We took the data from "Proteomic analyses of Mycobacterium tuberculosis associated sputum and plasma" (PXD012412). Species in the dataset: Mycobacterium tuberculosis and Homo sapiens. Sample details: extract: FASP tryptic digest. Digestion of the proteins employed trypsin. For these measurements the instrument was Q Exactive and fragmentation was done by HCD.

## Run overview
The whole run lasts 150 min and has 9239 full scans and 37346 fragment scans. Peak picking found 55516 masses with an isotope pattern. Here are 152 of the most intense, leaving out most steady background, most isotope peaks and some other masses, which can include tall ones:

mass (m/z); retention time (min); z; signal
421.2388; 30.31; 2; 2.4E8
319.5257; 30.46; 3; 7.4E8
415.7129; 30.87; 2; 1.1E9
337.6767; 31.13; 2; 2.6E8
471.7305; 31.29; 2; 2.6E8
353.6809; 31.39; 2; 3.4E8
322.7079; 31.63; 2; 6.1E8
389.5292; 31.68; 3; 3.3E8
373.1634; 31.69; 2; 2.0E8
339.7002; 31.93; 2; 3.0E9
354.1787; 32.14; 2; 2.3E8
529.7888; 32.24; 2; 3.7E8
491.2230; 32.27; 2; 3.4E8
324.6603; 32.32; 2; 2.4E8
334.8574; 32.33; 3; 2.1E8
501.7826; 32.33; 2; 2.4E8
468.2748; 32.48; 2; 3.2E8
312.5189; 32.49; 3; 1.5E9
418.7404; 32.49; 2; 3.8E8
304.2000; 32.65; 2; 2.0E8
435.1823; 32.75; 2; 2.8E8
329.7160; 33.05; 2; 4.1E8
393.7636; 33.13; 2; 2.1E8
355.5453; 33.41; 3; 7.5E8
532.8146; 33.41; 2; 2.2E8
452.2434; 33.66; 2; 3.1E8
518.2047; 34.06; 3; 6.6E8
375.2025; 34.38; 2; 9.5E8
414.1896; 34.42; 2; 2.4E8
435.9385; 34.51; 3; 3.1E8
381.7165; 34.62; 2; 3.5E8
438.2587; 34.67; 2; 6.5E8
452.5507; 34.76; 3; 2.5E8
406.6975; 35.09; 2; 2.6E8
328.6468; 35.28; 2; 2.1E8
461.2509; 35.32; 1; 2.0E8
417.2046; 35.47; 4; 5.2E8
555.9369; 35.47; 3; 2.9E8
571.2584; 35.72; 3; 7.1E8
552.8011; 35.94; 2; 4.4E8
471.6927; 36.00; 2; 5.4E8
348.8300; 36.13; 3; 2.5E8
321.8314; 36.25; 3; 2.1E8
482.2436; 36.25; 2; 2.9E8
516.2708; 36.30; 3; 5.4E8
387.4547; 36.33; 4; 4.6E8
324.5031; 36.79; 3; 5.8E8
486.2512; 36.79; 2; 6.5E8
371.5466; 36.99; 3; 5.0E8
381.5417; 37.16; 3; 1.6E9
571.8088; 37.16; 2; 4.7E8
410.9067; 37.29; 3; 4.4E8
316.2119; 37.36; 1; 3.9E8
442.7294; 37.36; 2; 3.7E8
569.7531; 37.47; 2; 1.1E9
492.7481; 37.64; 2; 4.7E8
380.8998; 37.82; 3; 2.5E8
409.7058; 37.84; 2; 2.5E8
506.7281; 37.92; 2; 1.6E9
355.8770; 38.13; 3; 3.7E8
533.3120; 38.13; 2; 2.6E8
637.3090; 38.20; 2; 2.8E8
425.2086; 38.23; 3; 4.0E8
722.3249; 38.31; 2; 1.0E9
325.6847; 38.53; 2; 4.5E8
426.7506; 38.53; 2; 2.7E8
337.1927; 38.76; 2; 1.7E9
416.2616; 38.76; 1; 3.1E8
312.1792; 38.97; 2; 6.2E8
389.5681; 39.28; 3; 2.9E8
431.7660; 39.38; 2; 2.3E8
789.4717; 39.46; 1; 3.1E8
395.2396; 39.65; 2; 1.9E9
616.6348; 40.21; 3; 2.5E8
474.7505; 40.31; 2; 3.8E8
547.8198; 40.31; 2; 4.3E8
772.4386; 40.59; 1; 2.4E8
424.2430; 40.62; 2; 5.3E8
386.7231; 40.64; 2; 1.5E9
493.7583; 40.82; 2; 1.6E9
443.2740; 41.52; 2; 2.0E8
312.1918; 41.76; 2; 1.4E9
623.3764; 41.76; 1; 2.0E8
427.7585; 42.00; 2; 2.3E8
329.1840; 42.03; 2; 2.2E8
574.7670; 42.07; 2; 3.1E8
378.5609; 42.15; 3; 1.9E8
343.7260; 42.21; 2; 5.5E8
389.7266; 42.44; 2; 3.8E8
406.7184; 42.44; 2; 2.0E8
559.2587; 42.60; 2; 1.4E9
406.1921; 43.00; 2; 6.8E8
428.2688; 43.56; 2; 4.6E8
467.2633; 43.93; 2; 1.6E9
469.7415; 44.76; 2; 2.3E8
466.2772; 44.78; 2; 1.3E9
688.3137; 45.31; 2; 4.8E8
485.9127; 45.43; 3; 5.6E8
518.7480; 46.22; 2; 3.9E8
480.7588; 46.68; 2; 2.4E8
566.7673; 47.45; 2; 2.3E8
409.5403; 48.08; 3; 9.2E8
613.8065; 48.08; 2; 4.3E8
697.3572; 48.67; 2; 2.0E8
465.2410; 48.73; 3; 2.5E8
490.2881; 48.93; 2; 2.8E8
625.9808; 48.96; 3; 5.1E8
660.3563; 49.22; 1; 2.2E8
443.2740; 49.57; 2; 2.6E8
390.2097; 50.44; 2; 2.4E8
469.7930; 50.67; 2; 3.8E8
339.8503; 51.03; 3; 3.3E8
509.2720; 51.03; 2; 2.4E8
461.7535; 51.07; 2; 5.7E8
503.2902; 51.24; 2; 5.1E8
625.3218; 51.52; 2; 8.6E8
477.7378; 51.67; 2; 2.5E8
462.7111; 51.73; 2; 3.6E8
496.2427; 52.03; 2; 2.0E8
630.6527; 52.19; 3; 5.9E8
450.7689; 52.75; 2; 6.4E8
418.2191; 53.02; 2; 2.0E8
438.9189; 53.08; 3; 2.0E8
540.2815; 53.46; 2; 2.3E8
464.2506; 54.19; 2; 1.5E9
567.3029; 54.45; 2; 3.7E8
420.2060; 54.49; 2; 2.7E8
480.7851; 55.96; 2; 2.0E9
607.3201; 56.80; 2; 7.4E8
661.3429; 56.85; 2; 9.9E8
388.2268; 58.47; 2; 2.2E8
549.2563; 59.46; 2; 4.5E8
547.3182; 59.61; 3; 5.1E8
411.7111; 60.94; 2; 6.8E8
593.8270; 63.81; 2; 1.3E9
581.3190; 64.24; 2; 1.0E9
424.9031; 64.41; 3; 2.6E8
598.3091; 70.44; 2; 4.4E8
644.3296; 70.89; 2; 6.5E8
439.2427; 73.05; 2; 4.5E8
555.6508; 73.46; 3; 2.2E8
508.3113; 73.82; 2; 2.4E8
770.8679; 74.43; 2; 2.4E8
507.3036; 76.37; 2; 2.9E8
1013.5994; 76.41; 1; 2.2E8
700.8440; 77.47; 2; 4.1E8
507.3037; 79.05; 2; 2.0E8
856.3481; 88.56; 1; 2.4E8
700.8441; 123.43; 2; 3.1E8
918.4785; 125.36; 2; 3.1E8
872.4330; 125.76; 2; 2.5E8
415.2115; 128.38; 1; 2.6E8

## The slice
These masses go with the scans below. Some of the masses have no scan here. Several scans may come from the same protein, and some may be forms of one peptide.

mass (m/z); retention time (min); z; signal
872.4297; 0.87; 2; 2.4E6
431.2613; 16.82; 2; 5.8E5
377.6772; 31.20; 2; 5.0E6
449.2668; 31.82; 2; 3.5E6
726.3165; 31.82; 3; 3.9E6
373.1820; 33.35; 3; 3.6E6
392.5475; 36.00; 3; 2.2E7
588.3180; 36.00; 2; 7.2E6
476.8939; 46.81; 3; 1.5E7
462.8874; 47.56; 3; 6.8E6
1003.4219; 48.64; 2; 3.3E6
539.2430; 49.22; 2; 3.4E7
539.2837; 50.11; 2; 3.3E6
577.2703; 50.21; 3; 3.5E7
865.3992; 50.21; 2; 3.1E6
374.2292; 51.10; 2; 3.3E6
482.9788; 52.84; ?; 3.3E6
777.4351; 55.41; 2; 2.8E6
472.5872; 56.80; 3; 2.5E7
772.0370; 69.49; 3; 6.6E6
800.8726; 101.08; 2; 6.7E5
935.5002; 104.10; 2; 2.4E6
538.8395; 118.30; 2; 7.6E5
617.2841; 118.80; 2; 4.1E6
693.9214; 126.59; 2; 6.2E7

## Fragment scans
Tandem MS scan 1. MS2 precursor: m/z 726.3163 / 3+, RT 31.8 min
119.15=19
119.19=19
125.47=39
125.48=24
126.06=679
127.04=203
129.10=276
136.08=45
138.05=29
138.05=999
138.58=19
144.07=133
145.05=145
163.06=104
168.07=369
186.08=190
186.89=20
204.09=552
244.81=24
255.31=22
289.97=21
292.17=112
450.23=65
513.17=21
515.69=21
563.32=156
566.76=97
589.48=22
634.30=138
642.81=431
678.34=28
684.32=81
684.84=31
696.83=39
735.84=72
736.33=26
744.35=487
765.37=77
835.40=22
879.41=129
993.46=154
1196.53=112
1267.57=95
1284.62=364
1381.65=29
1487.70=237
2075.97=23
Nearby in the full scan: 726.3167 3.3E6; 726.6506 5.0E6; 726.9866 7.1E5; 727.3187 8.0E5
Candidates:
  YKN(+892.32)NSDISSTR (fairly high)
Matched peaks: 136.08 (immonium Y); 138.05 (ox HexNAc fragment); 144.07 (ox HexNAc fragment); 168.07 (ox HexNAc-2H2O); 186.08 (ox HexNAc-H2O); 204.09 (ox HexNAc); 292.17 (b2); 450.23 (y4); 563.32 (y5); 642.81 (Y0++); 678.34 (y6); 744.35 (Y1++); 765.37 (y7); 835.40 (b7); 879.41 (y8); 993.46 (y9); 1284.62 (Y0); 1487.70 (Y1)

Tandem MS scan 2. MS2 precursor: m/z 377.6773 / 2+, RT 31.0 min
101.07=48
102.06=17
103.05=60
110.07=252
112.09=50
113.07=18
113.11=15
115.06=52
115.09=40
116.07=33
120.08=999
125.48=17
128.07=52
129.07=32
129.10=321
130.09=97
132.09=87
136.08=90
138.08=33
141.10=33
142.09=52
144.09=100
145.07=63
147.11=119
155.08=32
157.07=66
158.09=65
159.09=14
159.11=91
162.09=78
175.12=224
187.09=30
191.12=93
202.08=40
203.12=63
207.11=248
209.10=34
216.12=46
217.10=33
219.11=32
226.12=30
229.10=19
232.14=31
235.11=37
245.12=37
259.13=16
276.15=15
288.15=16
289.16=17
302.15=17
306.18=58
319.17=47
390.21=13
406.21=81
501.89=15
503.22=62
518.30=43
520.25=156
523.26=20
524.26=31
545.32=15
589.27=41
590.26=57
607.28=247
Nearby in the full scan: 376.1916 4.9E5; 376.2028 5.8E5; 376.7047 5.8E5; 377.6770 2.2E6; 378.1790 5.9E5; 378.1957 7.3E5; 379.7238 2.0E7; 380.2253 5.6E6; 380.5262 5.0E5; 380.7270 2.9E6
Candidates:
  FSNSGSR (high)
Matched peaks: 112.09 (immonium R-NH3); 120.08 (immonium F); 158.09 (y1-NH3); 175.12 (y1); 202.08 (int SN); 207.11 (a2); 235.11 (b2); 245.12 (y2-NH3); 302.15 (y3-NH3); 319.17 (y3); 406.21 (y4); 503.22 (y5-NH3); 520.25 (y5); 589.27 (y6-H2O); 590.26 (y6-NH3); 607.28 (y6)

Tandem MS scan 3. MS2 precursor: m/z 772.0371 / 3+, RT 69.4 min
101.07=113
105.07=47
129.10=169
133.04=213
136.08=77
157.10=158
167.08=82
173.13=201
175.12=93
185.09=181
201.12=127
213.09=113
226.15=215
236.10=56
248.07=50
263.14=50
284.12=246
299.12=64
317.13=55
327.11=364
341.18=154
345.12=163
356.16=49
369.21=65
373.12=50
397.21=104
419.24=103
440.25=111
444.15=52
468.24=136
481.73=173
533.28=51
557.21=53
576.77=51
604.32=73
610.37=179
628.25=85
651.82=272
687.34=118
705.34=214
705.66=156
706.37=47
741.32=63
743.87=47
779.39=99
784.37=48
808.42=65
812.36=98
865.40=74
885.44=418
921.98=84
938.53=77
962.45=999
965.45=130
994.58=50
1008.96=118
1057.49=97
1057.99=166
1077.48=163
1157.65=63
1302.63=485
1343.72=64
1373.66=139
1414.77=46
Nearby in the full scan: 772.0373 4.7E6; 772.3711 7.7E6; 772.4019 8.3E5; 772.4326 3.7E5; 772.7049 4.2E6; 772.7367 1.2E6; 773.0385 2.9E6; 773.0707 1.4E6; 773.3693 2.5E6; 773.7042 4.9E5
Candidates:
  LSPSC(+57.02)PDALAPKDPC(+57.02)TANPFR (high)
Matched peaks: 133.04 (immonium C(cam)); 157.10 (int SP-CO); 167.08 (int SP-H2O); 173.13 (a2); 175.12 (y1); 185.09 (int SP); 201.12 (b2); 213.09 (int PD); 226.15 (int PK); 248.07 (int SC(+57.02)); 284.12 (int PDA); 327.11 (int PSC(+57.02)-H2O); 341.18 (int PKD); 345.12 (int PSC(+57.02)); 373.12 (int C(+57.02)PD); 397.21 (int PDAL); 419.24 (y3); 444.15 (int C(+57.02)PDA); 468.24 (int PDALA); 481.73 (y8++); 533.28 (y4); 557.21 (int PSC(+57.02)PD); 604.32 (y5); 651.82 (y11++); 687.34 (y12++); 743.87 (y13++); 779.39 (y14++); 865.40 (y7); 885.44 (y16++); 962.45 (y8); 965.45 (y17++); 1008.96 (y18++); 1057.49 (y19++); 1057.99 (y19++ isotope); 1077.48 (y9); 1302.63 (y11); 1373.66 (y12)

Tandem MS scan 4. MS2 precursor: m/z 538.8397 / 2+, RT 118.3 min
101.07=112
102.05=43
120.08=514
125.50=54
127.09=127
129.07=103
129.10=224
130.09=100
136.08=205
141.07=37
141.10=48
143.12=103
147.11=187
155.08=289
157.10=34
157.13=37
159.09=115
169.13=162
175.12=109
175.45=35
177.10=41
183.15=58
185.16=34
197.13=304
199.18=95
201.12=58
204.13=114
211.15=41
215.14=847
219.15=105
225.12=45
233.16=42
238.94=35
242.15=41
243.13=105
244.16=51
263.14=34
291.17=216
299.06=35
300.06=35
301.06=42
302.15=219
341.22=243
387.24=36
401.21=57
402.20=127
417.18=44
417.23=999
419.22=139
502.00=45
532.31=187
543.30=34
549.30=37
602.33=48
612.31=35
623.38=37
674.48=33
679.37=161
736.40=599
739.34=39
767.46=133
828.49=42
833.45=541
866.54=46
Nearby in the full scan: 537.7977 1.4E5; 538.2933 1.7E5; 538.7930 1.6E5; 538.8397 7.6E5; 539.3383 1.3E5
Candidates:
  LPVIAELPPK (medium)
Matched peaks: 102.05 (immonium E); 129.10 (y1-H2O); 130.09 (y1-NH3); 147.11 (y1); 183.15 (a2); 211.15 (b2); 244.16 (y2); 341.22 (y3); 623.38 (b6); 767.46 (y7); 866.54 (y8)

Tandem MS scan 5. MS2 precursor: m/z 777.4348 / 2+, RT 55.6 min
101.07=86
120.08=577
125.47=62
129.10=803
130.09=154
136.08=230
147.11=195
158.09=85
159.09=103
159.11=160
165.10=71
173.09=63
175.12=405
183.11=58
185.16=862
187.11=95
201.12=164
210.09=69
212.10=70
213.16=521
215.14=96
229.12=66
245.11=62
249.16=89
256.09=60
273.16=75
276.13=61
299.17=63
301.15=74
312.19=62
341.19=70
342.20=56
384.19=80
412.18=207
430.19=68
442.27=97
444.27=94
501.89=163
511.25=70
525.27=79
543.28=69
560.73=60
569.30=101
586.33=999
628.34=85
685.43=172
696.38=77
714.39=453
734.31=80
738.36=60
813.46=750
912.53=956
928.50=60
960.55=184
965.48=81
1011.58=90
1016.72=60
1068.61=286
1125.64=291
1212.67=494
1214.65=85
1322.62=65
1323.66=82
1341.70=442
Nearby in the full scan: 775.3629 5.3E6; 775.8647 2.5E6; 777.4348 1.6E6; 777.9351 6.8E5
Candidates:
  LVESGGVVVQPGGSLR (high)
Matched peaks: 101.07 (immonium Q); 158.09 (y1-NH3); 175.12 (y1); 183.11 (int SL-H2O); 185.16 (a2); 201.12 (int SL); 212.10 (int PGG); 213.16 (b2); 229.12 (int VE); 301.15 (int SGGV); 342.20 (b3); 525.27 (b6-H2O); 543.28 (b6); 569.30 (y6-NH3); 586.33 (y6); 696.38 (y7-H2O); 714.39 (y7); 813.46 (y8); 912.53 (y9); 1068.61 (y11); 1125.64 (y12); 1212.67 (y13); 1341.70 (y14)

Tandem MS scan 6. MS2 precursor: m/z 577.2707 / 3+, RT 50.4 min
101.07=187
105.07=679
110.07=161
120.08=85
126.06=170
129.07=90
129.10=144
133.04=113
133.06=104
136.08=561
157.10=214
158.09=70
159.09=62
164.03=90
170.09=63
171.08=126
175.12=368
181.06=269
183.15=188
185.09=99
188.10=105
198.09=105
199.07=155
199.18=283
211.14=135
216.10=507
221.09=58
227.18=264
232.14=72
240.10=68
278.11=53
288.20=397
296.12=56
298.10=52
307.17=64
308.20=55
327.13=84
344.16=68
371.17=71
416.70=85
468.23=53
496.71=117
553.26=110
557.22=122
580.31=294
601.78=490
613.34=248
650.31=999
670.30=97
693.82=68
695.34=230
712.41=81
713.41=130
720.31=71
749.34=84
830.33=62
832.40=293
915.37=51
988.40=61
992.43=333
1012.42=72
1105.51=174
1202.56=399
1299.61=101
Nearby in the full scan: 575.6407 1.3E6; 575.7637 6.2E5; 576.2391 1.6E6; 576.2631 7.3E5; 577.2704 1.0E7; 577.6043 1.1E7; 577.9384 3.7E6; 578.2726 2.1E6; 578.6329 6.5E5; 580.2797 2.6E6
Candidates:
  SQQSPPLC(+57.02)HDYELR (high)
Matched peaks: 101.07 (immonium Q); 110.07 (immonium H); 133.04 (immonium C(cam)); 136.08 (immonium Y); 157.10 (int SP-CO); 158.09 (y1-NH3); 175.12 (y1); 183.15 (int PL-CO); 185.09 (int SP); 188.10 (a2); 198.09 (b2-H2O); 199.07 (b2-NH3); 211.14 (int PL); 216.10 (b2); 288.20 (y2); 298.10 (int C(+57.02)H); 327.13 (b3-NH3); 344.16 (b3); 371.17 (int PLC(+57.02)); 416.70 (y6++); 468.23 (int PPLC(+57.02)); 496.71 (y7++); 553.26 (y8++); 580.31 (y4); 601.78 (y9++); 650.31 (y10++); 693.82 (y11++); 695.34 (y5); 720.31 (int PPLC(+57.02)HD); 749.34 (y12-NH3++); 832.40 (y6); 992.43 (y7); 1105.51 (y8); 1202.56 (y9); 1299.61 (y10)

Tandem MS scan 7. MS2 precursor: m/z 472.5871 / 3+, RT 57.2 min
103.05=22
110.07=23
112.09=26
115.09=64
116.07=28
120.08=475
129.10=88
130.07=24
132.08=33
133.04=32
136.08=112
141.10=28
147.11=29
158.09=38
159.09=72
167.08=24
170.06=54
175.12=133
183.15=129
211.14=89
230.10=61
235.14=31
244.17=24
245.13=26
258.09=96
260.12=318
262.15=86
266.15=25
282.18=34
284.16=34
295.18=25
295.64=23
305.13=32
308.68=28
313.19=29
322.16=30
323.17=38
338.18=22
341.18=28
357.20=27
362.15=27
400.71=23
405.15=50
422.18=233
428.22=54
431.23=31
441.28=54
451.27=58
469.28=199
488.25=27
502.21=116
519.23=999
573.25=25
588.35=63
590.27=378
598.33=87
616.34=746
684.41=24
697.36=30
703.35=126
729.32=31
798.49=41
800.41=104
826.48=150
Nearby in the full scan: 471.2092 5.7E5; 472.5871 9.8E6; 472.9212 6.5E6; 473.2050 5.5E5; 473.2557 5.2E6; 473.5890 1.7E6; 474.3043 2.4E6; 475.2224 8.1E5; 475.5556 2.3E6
Candidates:
  KGPSVFPLAPC(+57.02)SR (high)
Matched peaks: 112.09 (immonium R-NH3); 120.08 (immonium F); 133.04 (immonium C(cam)); 158.09 (y1-NH3); 175.12 (y1); 183.15 (int PL-CO); 211.14 (int PL); 230.10 (int PC(+57.02)-CO); 235.14 (b5++); 245.13 (y2-NH3); 258.09 (int PC(+57.02)); 260.12 (y4++); 262.15 (y2); 266.15 (b3-NH3); 282.18 (int PLA); 284.16 (int PSV); 295.64 (y5++); 308.68 (b6++); 341.18 (int GPSV); 357.20 (b7++); 400.71 (y7++); 405.15 (y3-NH3); 422.18 (y3); 431.23 (int PSVF); 441.28 (a5); 451.27 (b5-H2O); 469.28 (b5); 502.21 (y4-NH3); 519.23 (y4); 573.25 (y5-NH3); 588.35 (a6); 590.27 (y5); 598.33 (b6-H2O); 616.34 (b6); 703.35 (y6); 798.49 (a8); 800.41 (y7); 826.48 (b8)

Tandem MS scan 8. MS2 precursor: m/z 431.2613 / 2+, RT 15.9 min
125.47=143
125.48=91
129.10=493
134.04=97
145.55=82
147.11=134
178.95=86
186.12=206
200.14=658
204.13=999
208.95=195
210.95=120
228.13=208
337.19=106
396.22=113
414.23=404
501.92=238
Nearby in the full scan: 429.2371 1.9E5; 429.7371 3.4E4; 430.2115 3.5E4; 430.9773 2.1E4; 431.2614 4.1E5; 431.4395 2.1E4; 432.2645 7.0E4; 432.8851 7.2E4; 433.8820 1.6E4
Candidates:
  KAGATTKGK (fairly high)
Matched peaks: 129.10 (y1-H2O); 147.11 (y1); 186.12 (y2-H2O); 200.14 (b2); 204.13 (y2)

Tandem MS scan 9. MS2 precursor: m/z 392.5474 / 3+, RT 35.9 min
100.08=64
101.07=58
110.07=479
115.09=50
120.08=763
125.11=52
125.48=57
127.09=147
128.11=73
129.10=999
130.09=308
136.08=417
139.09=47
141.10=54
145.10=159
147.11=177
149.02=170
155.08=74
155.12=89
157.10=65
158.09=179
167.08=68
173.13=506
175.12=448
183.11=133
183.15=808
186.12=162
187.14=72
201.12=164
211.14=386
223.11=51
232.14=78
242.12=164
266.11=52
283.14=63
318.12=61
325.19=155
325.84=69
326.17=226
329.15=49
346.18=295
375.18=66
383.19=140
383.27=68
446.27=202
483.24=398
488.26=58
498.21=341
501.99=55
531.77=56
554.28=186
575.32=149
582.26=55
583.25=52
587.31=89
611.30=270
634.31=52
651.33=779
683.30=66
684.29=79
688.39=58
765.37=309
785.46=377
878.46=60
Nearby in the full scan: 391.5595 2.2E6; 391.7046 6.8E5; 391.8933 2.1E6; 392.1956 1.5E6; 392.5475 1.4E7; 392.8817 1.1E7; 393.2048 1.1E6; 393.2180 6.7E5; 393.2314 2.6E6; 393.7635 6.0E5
Candidates:
  LSPLNPAHNGR (high)
Matched peaks: 110.07 (immonium H); 158.09 (y1-NH3); 173.13 (a2); 175.12 (y1); 183.11 (b2-H2O); 201.12 (b2); 232.14 (y2); 242.12 (y4++); 283.14 (int NPA); 325.19 (int PLN); 325.84 (y9+++); 326.17 (y6++); 329.15 (y3-NH3); 346.18 (y3); 383.19 (y7++); 483.24 (y4); 488.26 (y9++); 531.77 (y10++); 554.28 (y5); 634.31 (y6-NH3); 651.33 (y6); 765.37 (y7); 878.46 (y8)

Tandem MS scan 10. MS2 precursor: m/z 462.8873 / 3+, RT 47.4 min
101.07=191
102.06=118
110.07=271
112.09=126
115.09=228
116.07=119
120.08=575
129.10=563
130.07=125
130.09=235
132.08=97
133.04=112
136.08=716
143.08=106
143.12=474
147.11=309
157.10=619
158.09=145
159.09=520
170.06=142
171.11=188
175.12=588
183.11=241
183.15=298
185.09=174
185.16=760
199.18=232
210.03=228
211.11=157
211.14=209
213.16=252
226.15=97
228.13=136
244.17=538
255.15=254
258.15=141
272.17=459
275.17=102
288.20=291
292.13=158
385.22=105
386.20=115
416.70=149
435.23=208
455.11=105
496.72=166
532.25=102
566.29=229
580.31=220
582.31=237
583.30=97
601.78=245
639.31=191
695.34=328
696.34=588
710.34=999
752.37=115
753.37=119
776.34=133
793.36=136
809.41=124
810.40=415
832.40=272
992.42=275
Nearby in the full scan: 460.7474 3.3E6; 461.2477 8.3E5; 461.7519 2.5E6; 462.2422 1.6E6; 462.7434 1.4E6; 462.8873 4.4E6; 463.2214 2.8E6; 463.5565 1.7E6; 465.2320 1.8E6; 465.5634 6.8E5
Against scan 6, the neutral mass is about 343.15 Da lighter. Shared peaks include that scan's y2, y4, y5, y6, y6++, y7, y7++ and y9++.
Candidates:
  SPPLC(+57.02)HDYELR (high)
Matched peaks: 102.06 (immonium E); 110.07 (immonium H); 112.09 (immonium R-NH3); 133.04 (immonium C(cam)); 136.08 (immonium Y); 157.10 (a2); 158.09 (y1-NH3); 175.12 (y1); 185.09 (b2); 288.20 (y2); 416.70 (y6++); 496.72 (y7++); 580.31 (y4); 601.78 (y9++); 695.34 (y5); 832.40 (y6); 992.42 (y7)

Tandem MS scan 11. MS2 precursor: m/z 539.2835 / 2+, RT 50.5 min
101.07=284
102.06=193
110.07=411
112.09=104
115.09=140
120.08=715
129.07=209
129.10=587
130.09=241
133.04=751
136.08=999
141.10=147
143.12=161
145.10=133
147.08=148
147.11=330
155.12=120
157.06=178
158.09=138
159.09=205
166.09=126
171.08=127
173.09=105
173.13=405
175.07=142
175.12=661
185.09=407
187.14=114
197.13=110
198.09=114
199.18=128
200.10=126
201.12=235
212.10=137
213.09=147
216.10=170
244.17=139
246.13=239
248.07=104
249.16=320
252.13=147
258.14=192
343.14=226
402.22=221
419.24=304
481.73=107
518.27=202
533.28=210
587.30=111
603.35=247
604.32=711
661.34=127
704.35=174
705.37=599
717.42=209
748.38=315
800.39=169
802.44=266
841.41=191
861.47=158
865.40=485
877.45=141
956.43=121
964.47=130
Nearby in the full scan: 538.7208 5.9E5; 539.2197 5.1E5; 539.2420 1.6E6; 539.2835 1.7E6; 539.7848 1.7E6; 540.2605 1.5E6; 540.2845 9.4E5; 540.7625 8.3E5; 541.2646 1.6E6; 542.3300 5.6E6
Candidates:
  LSC(+57.02)LGASLQ(+0.98)K (fairly high)
Matched peaks: 129.10 (y1-H2O); 130.09 (y1-NH3); 133.04 (immonium C(cam)); 147.11 (y1); 173.13 (a2); 201.12 (b2); 258.14 (y2-H2O); 343.14 (b3-H2O); 587.30 (y6-NH3); 604.32 (y6); 717.42 (y7); 877.45 (y8); 964.47 (y9)

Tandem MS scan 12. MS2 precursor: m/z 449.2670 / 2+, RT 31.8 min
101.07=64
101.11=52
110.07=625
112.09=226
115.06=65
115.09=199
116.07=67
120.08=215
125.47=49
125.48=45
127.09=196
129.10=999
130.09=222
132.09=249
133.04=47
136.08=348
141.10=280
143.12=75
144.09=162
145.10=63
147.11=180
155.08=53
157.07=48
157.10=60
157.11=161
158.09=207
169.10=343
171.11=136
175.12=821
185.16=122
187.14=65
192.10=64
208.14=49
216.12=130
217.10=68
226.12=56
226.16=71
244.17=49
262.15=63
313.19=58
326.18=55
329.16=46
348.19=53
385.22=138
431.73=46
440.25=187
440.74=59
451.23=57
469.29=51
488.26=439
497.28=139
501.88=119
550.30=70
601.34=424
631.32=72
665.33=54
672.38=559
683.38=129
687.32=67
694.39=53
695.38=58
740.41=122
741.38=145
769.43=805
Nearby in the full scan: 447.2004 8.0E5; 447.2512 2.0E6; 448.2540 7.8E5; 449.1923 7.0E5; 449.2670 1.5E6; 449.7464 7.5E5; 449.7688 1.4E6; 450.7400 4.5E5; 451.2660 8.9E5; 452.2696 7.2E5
Candidates:
  KPALGAANR (high)
Matched peaks: 101.11 (a1); 112.09 (immonium R-NH3); 157.11 (y1-H2O); 158.09 (y1-NH3); 175.12 (y1); 208.14 (b2-H2O); 216.12 (y4++); 226.16 (b2); 313.19 (int ALGA); 385.22 (y8++); 488.26 (y5); 601.34 (y6); 672.38 (y7); 769.43 (y8)

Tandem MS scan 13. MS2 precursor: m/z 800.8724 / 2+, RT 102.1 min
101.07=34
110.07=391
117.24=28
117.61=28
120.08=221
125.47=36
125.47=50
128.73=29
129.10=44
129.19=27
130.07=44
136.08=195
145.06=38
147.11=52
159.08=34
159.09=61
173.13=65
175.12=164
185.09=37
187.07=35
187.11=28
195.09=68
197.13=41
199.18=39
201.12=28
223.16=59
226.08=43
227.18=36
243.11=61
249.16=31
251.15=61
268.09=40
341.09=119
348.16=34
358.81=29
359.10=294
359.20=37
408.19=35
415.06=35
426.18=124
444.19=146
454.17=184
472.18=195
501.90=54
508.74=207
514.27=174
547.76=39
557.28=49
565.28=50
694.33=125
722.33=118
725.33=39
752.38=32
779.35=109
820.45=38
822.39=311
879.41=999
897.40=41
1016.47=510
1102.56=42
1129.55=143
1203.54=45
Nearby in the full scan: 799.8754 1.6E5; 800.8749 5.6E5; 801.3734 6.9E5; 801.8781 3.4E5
Candidates:
  (-17.03)-QC(+57.02)SILHGPTFAAC(+57.02)R (high)
Matched peaks: 101.07 (immonium Q); 110.07 (immonium H); 120.08 (immonium F); 173.13 (int SI-CO); 175.12 (y1); 195.09 (int HG); 199.18 (int IL-CO); 201.12 (int SI); 223.16 (int LH-CO); 227.18 (int IL); 251.15 (int LH); 341.09 (b3-H2O); 359.10 (b3); 444.19 (a4); 454.17 (b4-H2O); 472.18 (b4); 508.74 (y9++); 565.28 (y10++); 694.33 (a6); 722.33 (b6); 725.33 (y6); 779.35 (b7); 822.39 (y7); 879.41 (y8); 1016.47 (y9); 1129.55 (y10)

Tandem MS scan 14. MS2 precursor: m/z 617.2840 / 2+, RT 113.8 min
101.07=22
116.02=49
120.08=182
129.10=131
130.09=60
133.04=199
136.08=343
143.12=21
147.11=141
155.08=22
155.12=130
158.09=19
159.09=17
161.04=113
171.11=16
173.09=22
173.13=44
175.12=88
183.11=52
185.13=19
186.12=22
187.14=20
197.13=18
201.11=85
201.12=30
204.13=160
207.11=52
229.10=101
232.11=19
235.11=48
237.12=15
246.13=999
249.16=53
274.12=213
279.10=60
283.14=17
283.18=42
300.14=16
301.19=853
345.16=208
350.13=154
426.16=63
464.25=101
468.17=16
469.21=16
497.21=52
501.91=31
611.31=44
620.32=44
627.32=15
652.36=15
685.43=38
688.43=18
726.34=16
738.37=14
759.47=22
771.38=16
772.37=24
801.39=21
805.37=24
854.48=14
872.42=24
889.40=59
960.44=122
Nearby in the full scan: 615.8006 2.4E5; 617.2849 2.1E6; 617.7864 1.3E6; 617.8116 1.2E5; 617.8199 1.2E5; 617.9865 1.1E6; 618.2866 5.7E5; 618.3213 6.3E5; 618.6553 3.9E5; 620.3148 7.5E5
Candidates:
  C(+57.02)LAYDFYPGK (high)
Matched peaks: 120.08 (immonium F); 129.10 (y1-H2O); 130.09 (y1-NH3); 133.04 (a1); 136.08 (immonium Y); 147.11 (y1); 155.08 (int PG); 185.13 (int LA); 186.12 (y2-H2O); 204.13 (y2); 207.11 (int AY-CO); 235.11 (int AY); 246.13 (a2); 274.12 (b2); 279.10 (int YD); 283.18 (y3-H2O); 301.19 (y3); 345.16 (b3); 350.13 (int AYD); 426.16 (int YDF); 464.25 (y4); 497.21 (int AYDF); 611.31 (y5); 726.34 (y6); 889.40 (y7); 960.44 (y8)

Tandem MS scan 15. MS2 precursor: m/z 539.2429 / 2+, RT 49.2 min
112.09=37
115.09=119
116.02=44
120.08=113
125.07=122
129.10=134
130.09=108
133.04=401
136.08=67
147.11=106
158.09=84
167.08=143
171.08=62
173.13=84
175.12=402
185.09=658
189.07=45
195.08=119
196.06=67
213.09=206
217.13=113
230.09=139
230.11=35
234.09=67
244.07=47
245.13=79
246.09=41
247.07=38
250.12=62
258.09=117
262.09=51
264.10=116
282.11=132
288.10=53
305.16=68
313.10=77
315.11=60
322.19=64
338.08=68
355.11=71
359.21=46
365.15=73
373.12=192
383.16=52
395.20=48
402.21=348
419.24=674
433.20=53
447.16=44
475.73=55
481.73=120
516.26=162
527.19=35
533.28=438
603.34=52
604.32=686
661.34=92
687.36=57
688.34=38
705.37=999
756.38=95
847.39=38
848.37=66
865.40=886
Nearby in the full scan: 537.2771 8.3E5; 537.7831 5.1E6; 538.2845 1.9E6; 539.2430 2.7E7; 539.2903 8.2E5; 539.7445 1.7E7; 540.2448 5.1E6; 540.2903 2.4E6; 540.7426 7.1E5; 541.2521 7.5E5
Against scan 3, this peptide measures about 1236.62 Da lighter. Shared peaks include that scan's y1, y3, y4, y5, y7 and y8++.
Candidates:
  DPC(+57.02)TANPFR (high)
Matched peaks: 112.09 (immonium R-NH3); 120.08 (immonium F); 133.04 (immonium C(cam)); 158.09 (y1-NH3); 175.12 (y1); 185.09 (a2); 195.08 (b2-H2O); 213.09 (b2); 217.13 (int PF-CO); 230.09 (int PC(+57.02)-CO); 234.09 (int C(+57.02)T-CO); 244.07 (int C(+57.02)T-H2O); 245.13 (int PF); 258.09 (int PC(+57.02)); 262.09 (int C(+57.02)T); 305.16 (y2-NH3); 322.19 (y2); 355.11 (b3-H2O); 373.12 (b3); 402.21 (y3-NH3); 419.24 (y3); 433.20 (y7++); 447.16 (int C(+57.02)TAN); 481.73 (y8++); 516.26 (y4-NH3); 527.19 (b5-H2O); 533.28 (y4); 604.32 (y5); 687.36 (y6-H2O); 688.34 (y6-NH3); 705.37 (y6); 847.39 (y7-H2O); 848.37 (y7-NH3); 865.40 (y7)

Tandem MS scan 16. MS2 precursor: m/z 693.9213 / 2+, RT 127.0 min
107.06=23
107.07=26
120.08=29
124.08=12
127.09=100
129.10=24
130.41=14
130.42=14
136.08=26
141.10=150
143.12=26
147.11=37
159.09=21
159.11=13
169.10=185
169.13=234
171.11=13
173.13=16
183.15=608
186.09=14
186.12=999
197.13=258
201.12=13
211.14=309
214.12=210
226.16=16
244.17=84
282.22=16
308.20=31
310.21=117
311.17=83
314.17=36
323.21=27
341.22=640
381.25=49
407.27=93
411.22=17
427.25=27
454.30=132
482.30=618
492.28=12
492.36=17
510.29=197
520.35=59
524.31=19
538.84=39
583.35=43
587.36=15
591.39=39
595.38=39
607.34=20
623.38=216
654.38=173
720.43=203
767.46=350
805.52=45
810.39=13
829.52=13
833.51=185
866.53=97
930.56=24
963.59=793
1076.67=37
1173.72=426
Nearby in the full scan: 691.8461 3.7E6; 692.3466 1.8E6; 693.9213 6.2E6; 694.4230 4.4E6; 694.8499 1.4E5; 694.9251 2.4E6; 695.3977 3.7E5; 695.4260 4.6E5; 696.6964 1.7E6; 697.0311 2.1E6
Candidates:
  NVPLPVIAELPPK (high)
Matched peaks: 129.10 (y1-H2O); 147.11 (y1); 169.13 (int VP-CO); 183.15 (int PL-CO); 186.12 (a2); 197.13 (int VP); 211.14 (int PL); 214.12 (b2); 226.16 (y2-H2O); 244.17 (y2); 308.20 (int PLP); 310.21 (int VPL); 311.17 (b3); 314.17 (int IAE); 323.21 (y3-H2O); 341.22 (y3); 381.25 (int PVIA); 407.27 (int VPLP); 411.22 (int AELP); 427.25 (int IAEL); 454.30 (y4); 482.30 (y9++); 510.29 (int PVIAE); 520.35 (int PLPVI); 538.84 (y10++); 583.35 (y5); 587.36 (y11++); 591.39 (int PLPVIA); 623.38 (int PVIAEL); 654.38 (y6); 767.46 (y7); 866.53 (y8); 963.59 (y9); 1076.67 (y10); 1173.72 (y11)

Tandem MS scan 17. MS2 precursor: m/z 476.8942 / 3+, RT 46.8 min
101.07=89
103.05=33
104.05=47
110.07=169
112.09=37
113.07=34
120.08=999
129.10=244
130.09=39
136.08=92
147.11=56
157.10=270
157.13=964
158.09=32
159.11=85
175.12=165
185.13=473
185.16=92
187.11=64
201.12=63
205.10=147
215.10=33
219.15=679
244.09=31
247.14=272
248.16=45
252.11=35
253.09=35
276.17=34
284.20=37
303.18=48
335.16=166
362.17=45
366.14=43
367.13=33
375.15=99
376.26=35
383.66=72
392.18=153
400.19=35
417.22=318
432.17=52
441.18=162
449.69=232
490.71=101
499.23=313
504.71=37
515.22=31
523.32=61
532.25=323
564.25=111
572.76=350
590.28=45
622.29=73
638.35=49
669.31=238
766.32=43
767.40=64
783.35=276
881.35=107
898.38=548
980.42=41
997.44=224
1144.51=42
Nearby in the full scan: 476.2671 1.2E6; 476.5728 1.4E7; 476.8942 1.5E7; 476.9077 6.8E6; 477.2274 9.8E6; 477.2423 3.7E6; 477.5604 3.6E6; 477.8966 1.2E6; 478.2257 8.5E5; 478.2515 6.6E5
Candidates:
  TMQDSVEDFKTK (high)
Matched peaks: 101.07 (immonium Q); 104.05 (immonium M); 120.08 (immonium F); 129.10 (y1-H2O); 130.09 (y1-NH3); 147.11 (y1); 205.10 (a2); 248.16 (y2); 376.26 (y3); 523.32 (y4); 590.28 (y10-NH3++); 638.35 (y5); 767.40 (y6)
Apparently also in the isolation window: ALVFVDNHDNQR, 3+, precursor 476.57. Ions: 175.12 (y1); 185.13 (b2); 284.20 (b3); 303.18 (y2); 417.22 (y3); 532.25 (y4); 669.31 (y5); 783.35 (y6); 898.38 (y7); 997.44 (y8); 1144.51 (y9)

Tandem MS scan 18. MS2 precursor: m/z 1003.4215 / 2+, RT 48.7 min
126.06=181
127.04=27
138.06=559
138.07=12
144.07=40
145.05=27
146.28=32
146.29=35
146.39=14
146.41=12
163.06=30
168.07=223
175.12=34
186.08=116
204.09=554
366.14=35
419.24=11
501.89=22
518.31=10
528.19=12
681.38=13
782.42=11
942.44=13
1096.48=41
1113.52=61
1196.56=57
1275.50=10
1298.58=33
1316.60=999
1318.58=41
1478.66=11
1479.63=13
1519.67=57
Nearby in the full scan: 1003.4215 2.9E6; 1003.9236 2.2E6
Candidates:
  GN(+892.32)C(+57.02)TYVLMR (fairly high)
Matched peaks: 138.06 (ox HexNAc fragment); 144.07 (ox HexNAc fragment); 168.07 (ox HexNAc-2H2O); 175.12 (y1); 186.08 (ox HexNAc-H2O); 204.09 (ox HexNAc); 366.14 (ox HexHexNAc); 419.24 (y3); 518.31 (y4); 528.19 (ox Hex2HexNAc); 681.38 (y5); 782.42 (y6); 1113.52 (Y0); 1316.60 (Y1); 1519.67 (Y2)

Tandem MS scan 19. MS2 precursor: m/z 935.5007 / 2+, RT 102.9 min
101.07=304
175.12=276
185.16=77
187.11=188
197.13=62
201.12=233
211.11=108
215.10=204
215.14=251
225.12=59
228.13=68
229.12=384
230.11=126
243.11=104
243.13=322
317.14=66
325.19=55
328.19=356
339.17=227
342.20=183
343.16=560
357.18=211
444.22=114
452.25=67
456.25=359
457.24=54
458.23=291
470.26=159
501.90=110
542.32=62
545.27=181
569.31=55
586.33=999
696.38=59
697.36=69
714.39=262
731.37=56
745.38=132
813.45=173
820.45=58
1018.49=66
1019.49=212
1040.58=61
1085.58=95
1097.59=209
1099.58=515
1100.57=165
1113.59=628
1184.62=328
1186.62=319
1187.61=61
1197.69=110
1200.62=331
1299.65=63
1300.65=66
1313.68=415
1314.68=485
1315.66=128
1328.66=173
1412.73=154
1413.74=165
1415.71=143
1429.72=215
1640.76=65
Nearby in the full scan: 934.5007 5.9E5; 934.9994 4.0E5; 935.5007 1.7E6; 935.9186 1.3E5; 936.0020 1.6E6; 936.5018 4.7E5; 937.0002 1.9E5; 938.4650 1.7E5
Candidates: no confident match

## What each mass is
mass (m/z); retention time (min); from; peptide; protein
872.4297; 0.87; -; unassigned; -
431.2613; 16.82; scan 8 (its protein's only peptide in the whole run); KAGATTKGK; C15orf40 (rests on one peptide)
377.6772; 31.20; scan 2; FSNSGSR; PLA2G2A
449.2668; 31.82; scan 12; KPALGAANR; LPO
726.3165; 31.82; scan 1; YKN(+892.32)NSDISSTR; IGHM
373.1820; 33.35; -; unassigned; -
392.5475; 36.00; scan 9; LSPLNPAHNGR; MUC5B
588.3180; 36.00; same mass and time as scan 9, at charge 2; LSPLNPAHNGR; MUC5B
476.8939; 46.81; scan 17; TMQDSVEDFKTK; KRT4 (or a close relative), a contaminant
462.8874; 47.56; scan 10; SPPLC(+57.02)HDYELR; MUC5B
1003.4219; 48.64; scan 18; GN(+892.32)C(+57.02)TYVLMR; MUC5B
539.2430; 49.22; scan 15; DPC(+57.02)TANPFR; MUC5B (or a close relative)
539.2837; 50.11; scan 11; LSC(+57.02)LGASLQ(+0.98)K; MUC5B
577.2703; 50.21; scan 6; SQQSPPLC(+57.02)HDYELR; MUC5B
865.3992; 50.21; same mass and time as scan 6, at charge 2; SQQSPPLC(+57.02)HDYELR; MUC5B
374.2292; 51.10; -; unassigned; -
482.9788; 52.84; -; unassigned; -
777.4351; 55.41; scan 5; LVESGGVVVQPGGSLR; IGHV3-43D (or a close relative)
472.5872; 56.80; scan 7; KGPSVFPLAPC(+57.02)SR; IGHG2 (or a close relative)
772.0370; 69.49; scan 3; LSPSC(+57.02)PDALAPKDPC(+57.02)TANPFR; MUC5B (or a close relative)
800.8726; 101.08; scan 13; (-17.03)-QC(+57.02)SILHGPTFAAC(+57.02)R; MUC5B
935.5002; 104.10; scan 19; unassigned; -
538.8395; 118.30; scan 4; LPVIAELPPK (uncertain); IGHM (or a close relative), if the peptide is right
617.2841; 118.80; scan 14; C(+57.02)LAYDFYPGK; AZGP1
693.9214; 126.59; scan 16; NVPLPVIAELPPK; IGHM (or a close relative)

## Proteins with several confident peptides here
- Scans 1 and 16: 2 peptides of Immunoglobulin heavy constant mu (IGHM, P01871). These scans cover residues 44-54 and 100-112 of its 474 residues. 1 of the peptides could also come from a close relative. Scan 4 may belong here too.
- Scans 3, 6, 9, 10, 11, 13, 15 and 18: 8 peptides of Mucin-5B (MUC5B, Q9HC84). These scans cover residues 65-75, 781-790, 1057-1077, 1084-1097, 1410-1423 and 5095-5103 of its 5762 residues. 2 of the peptides could also come from a close relative.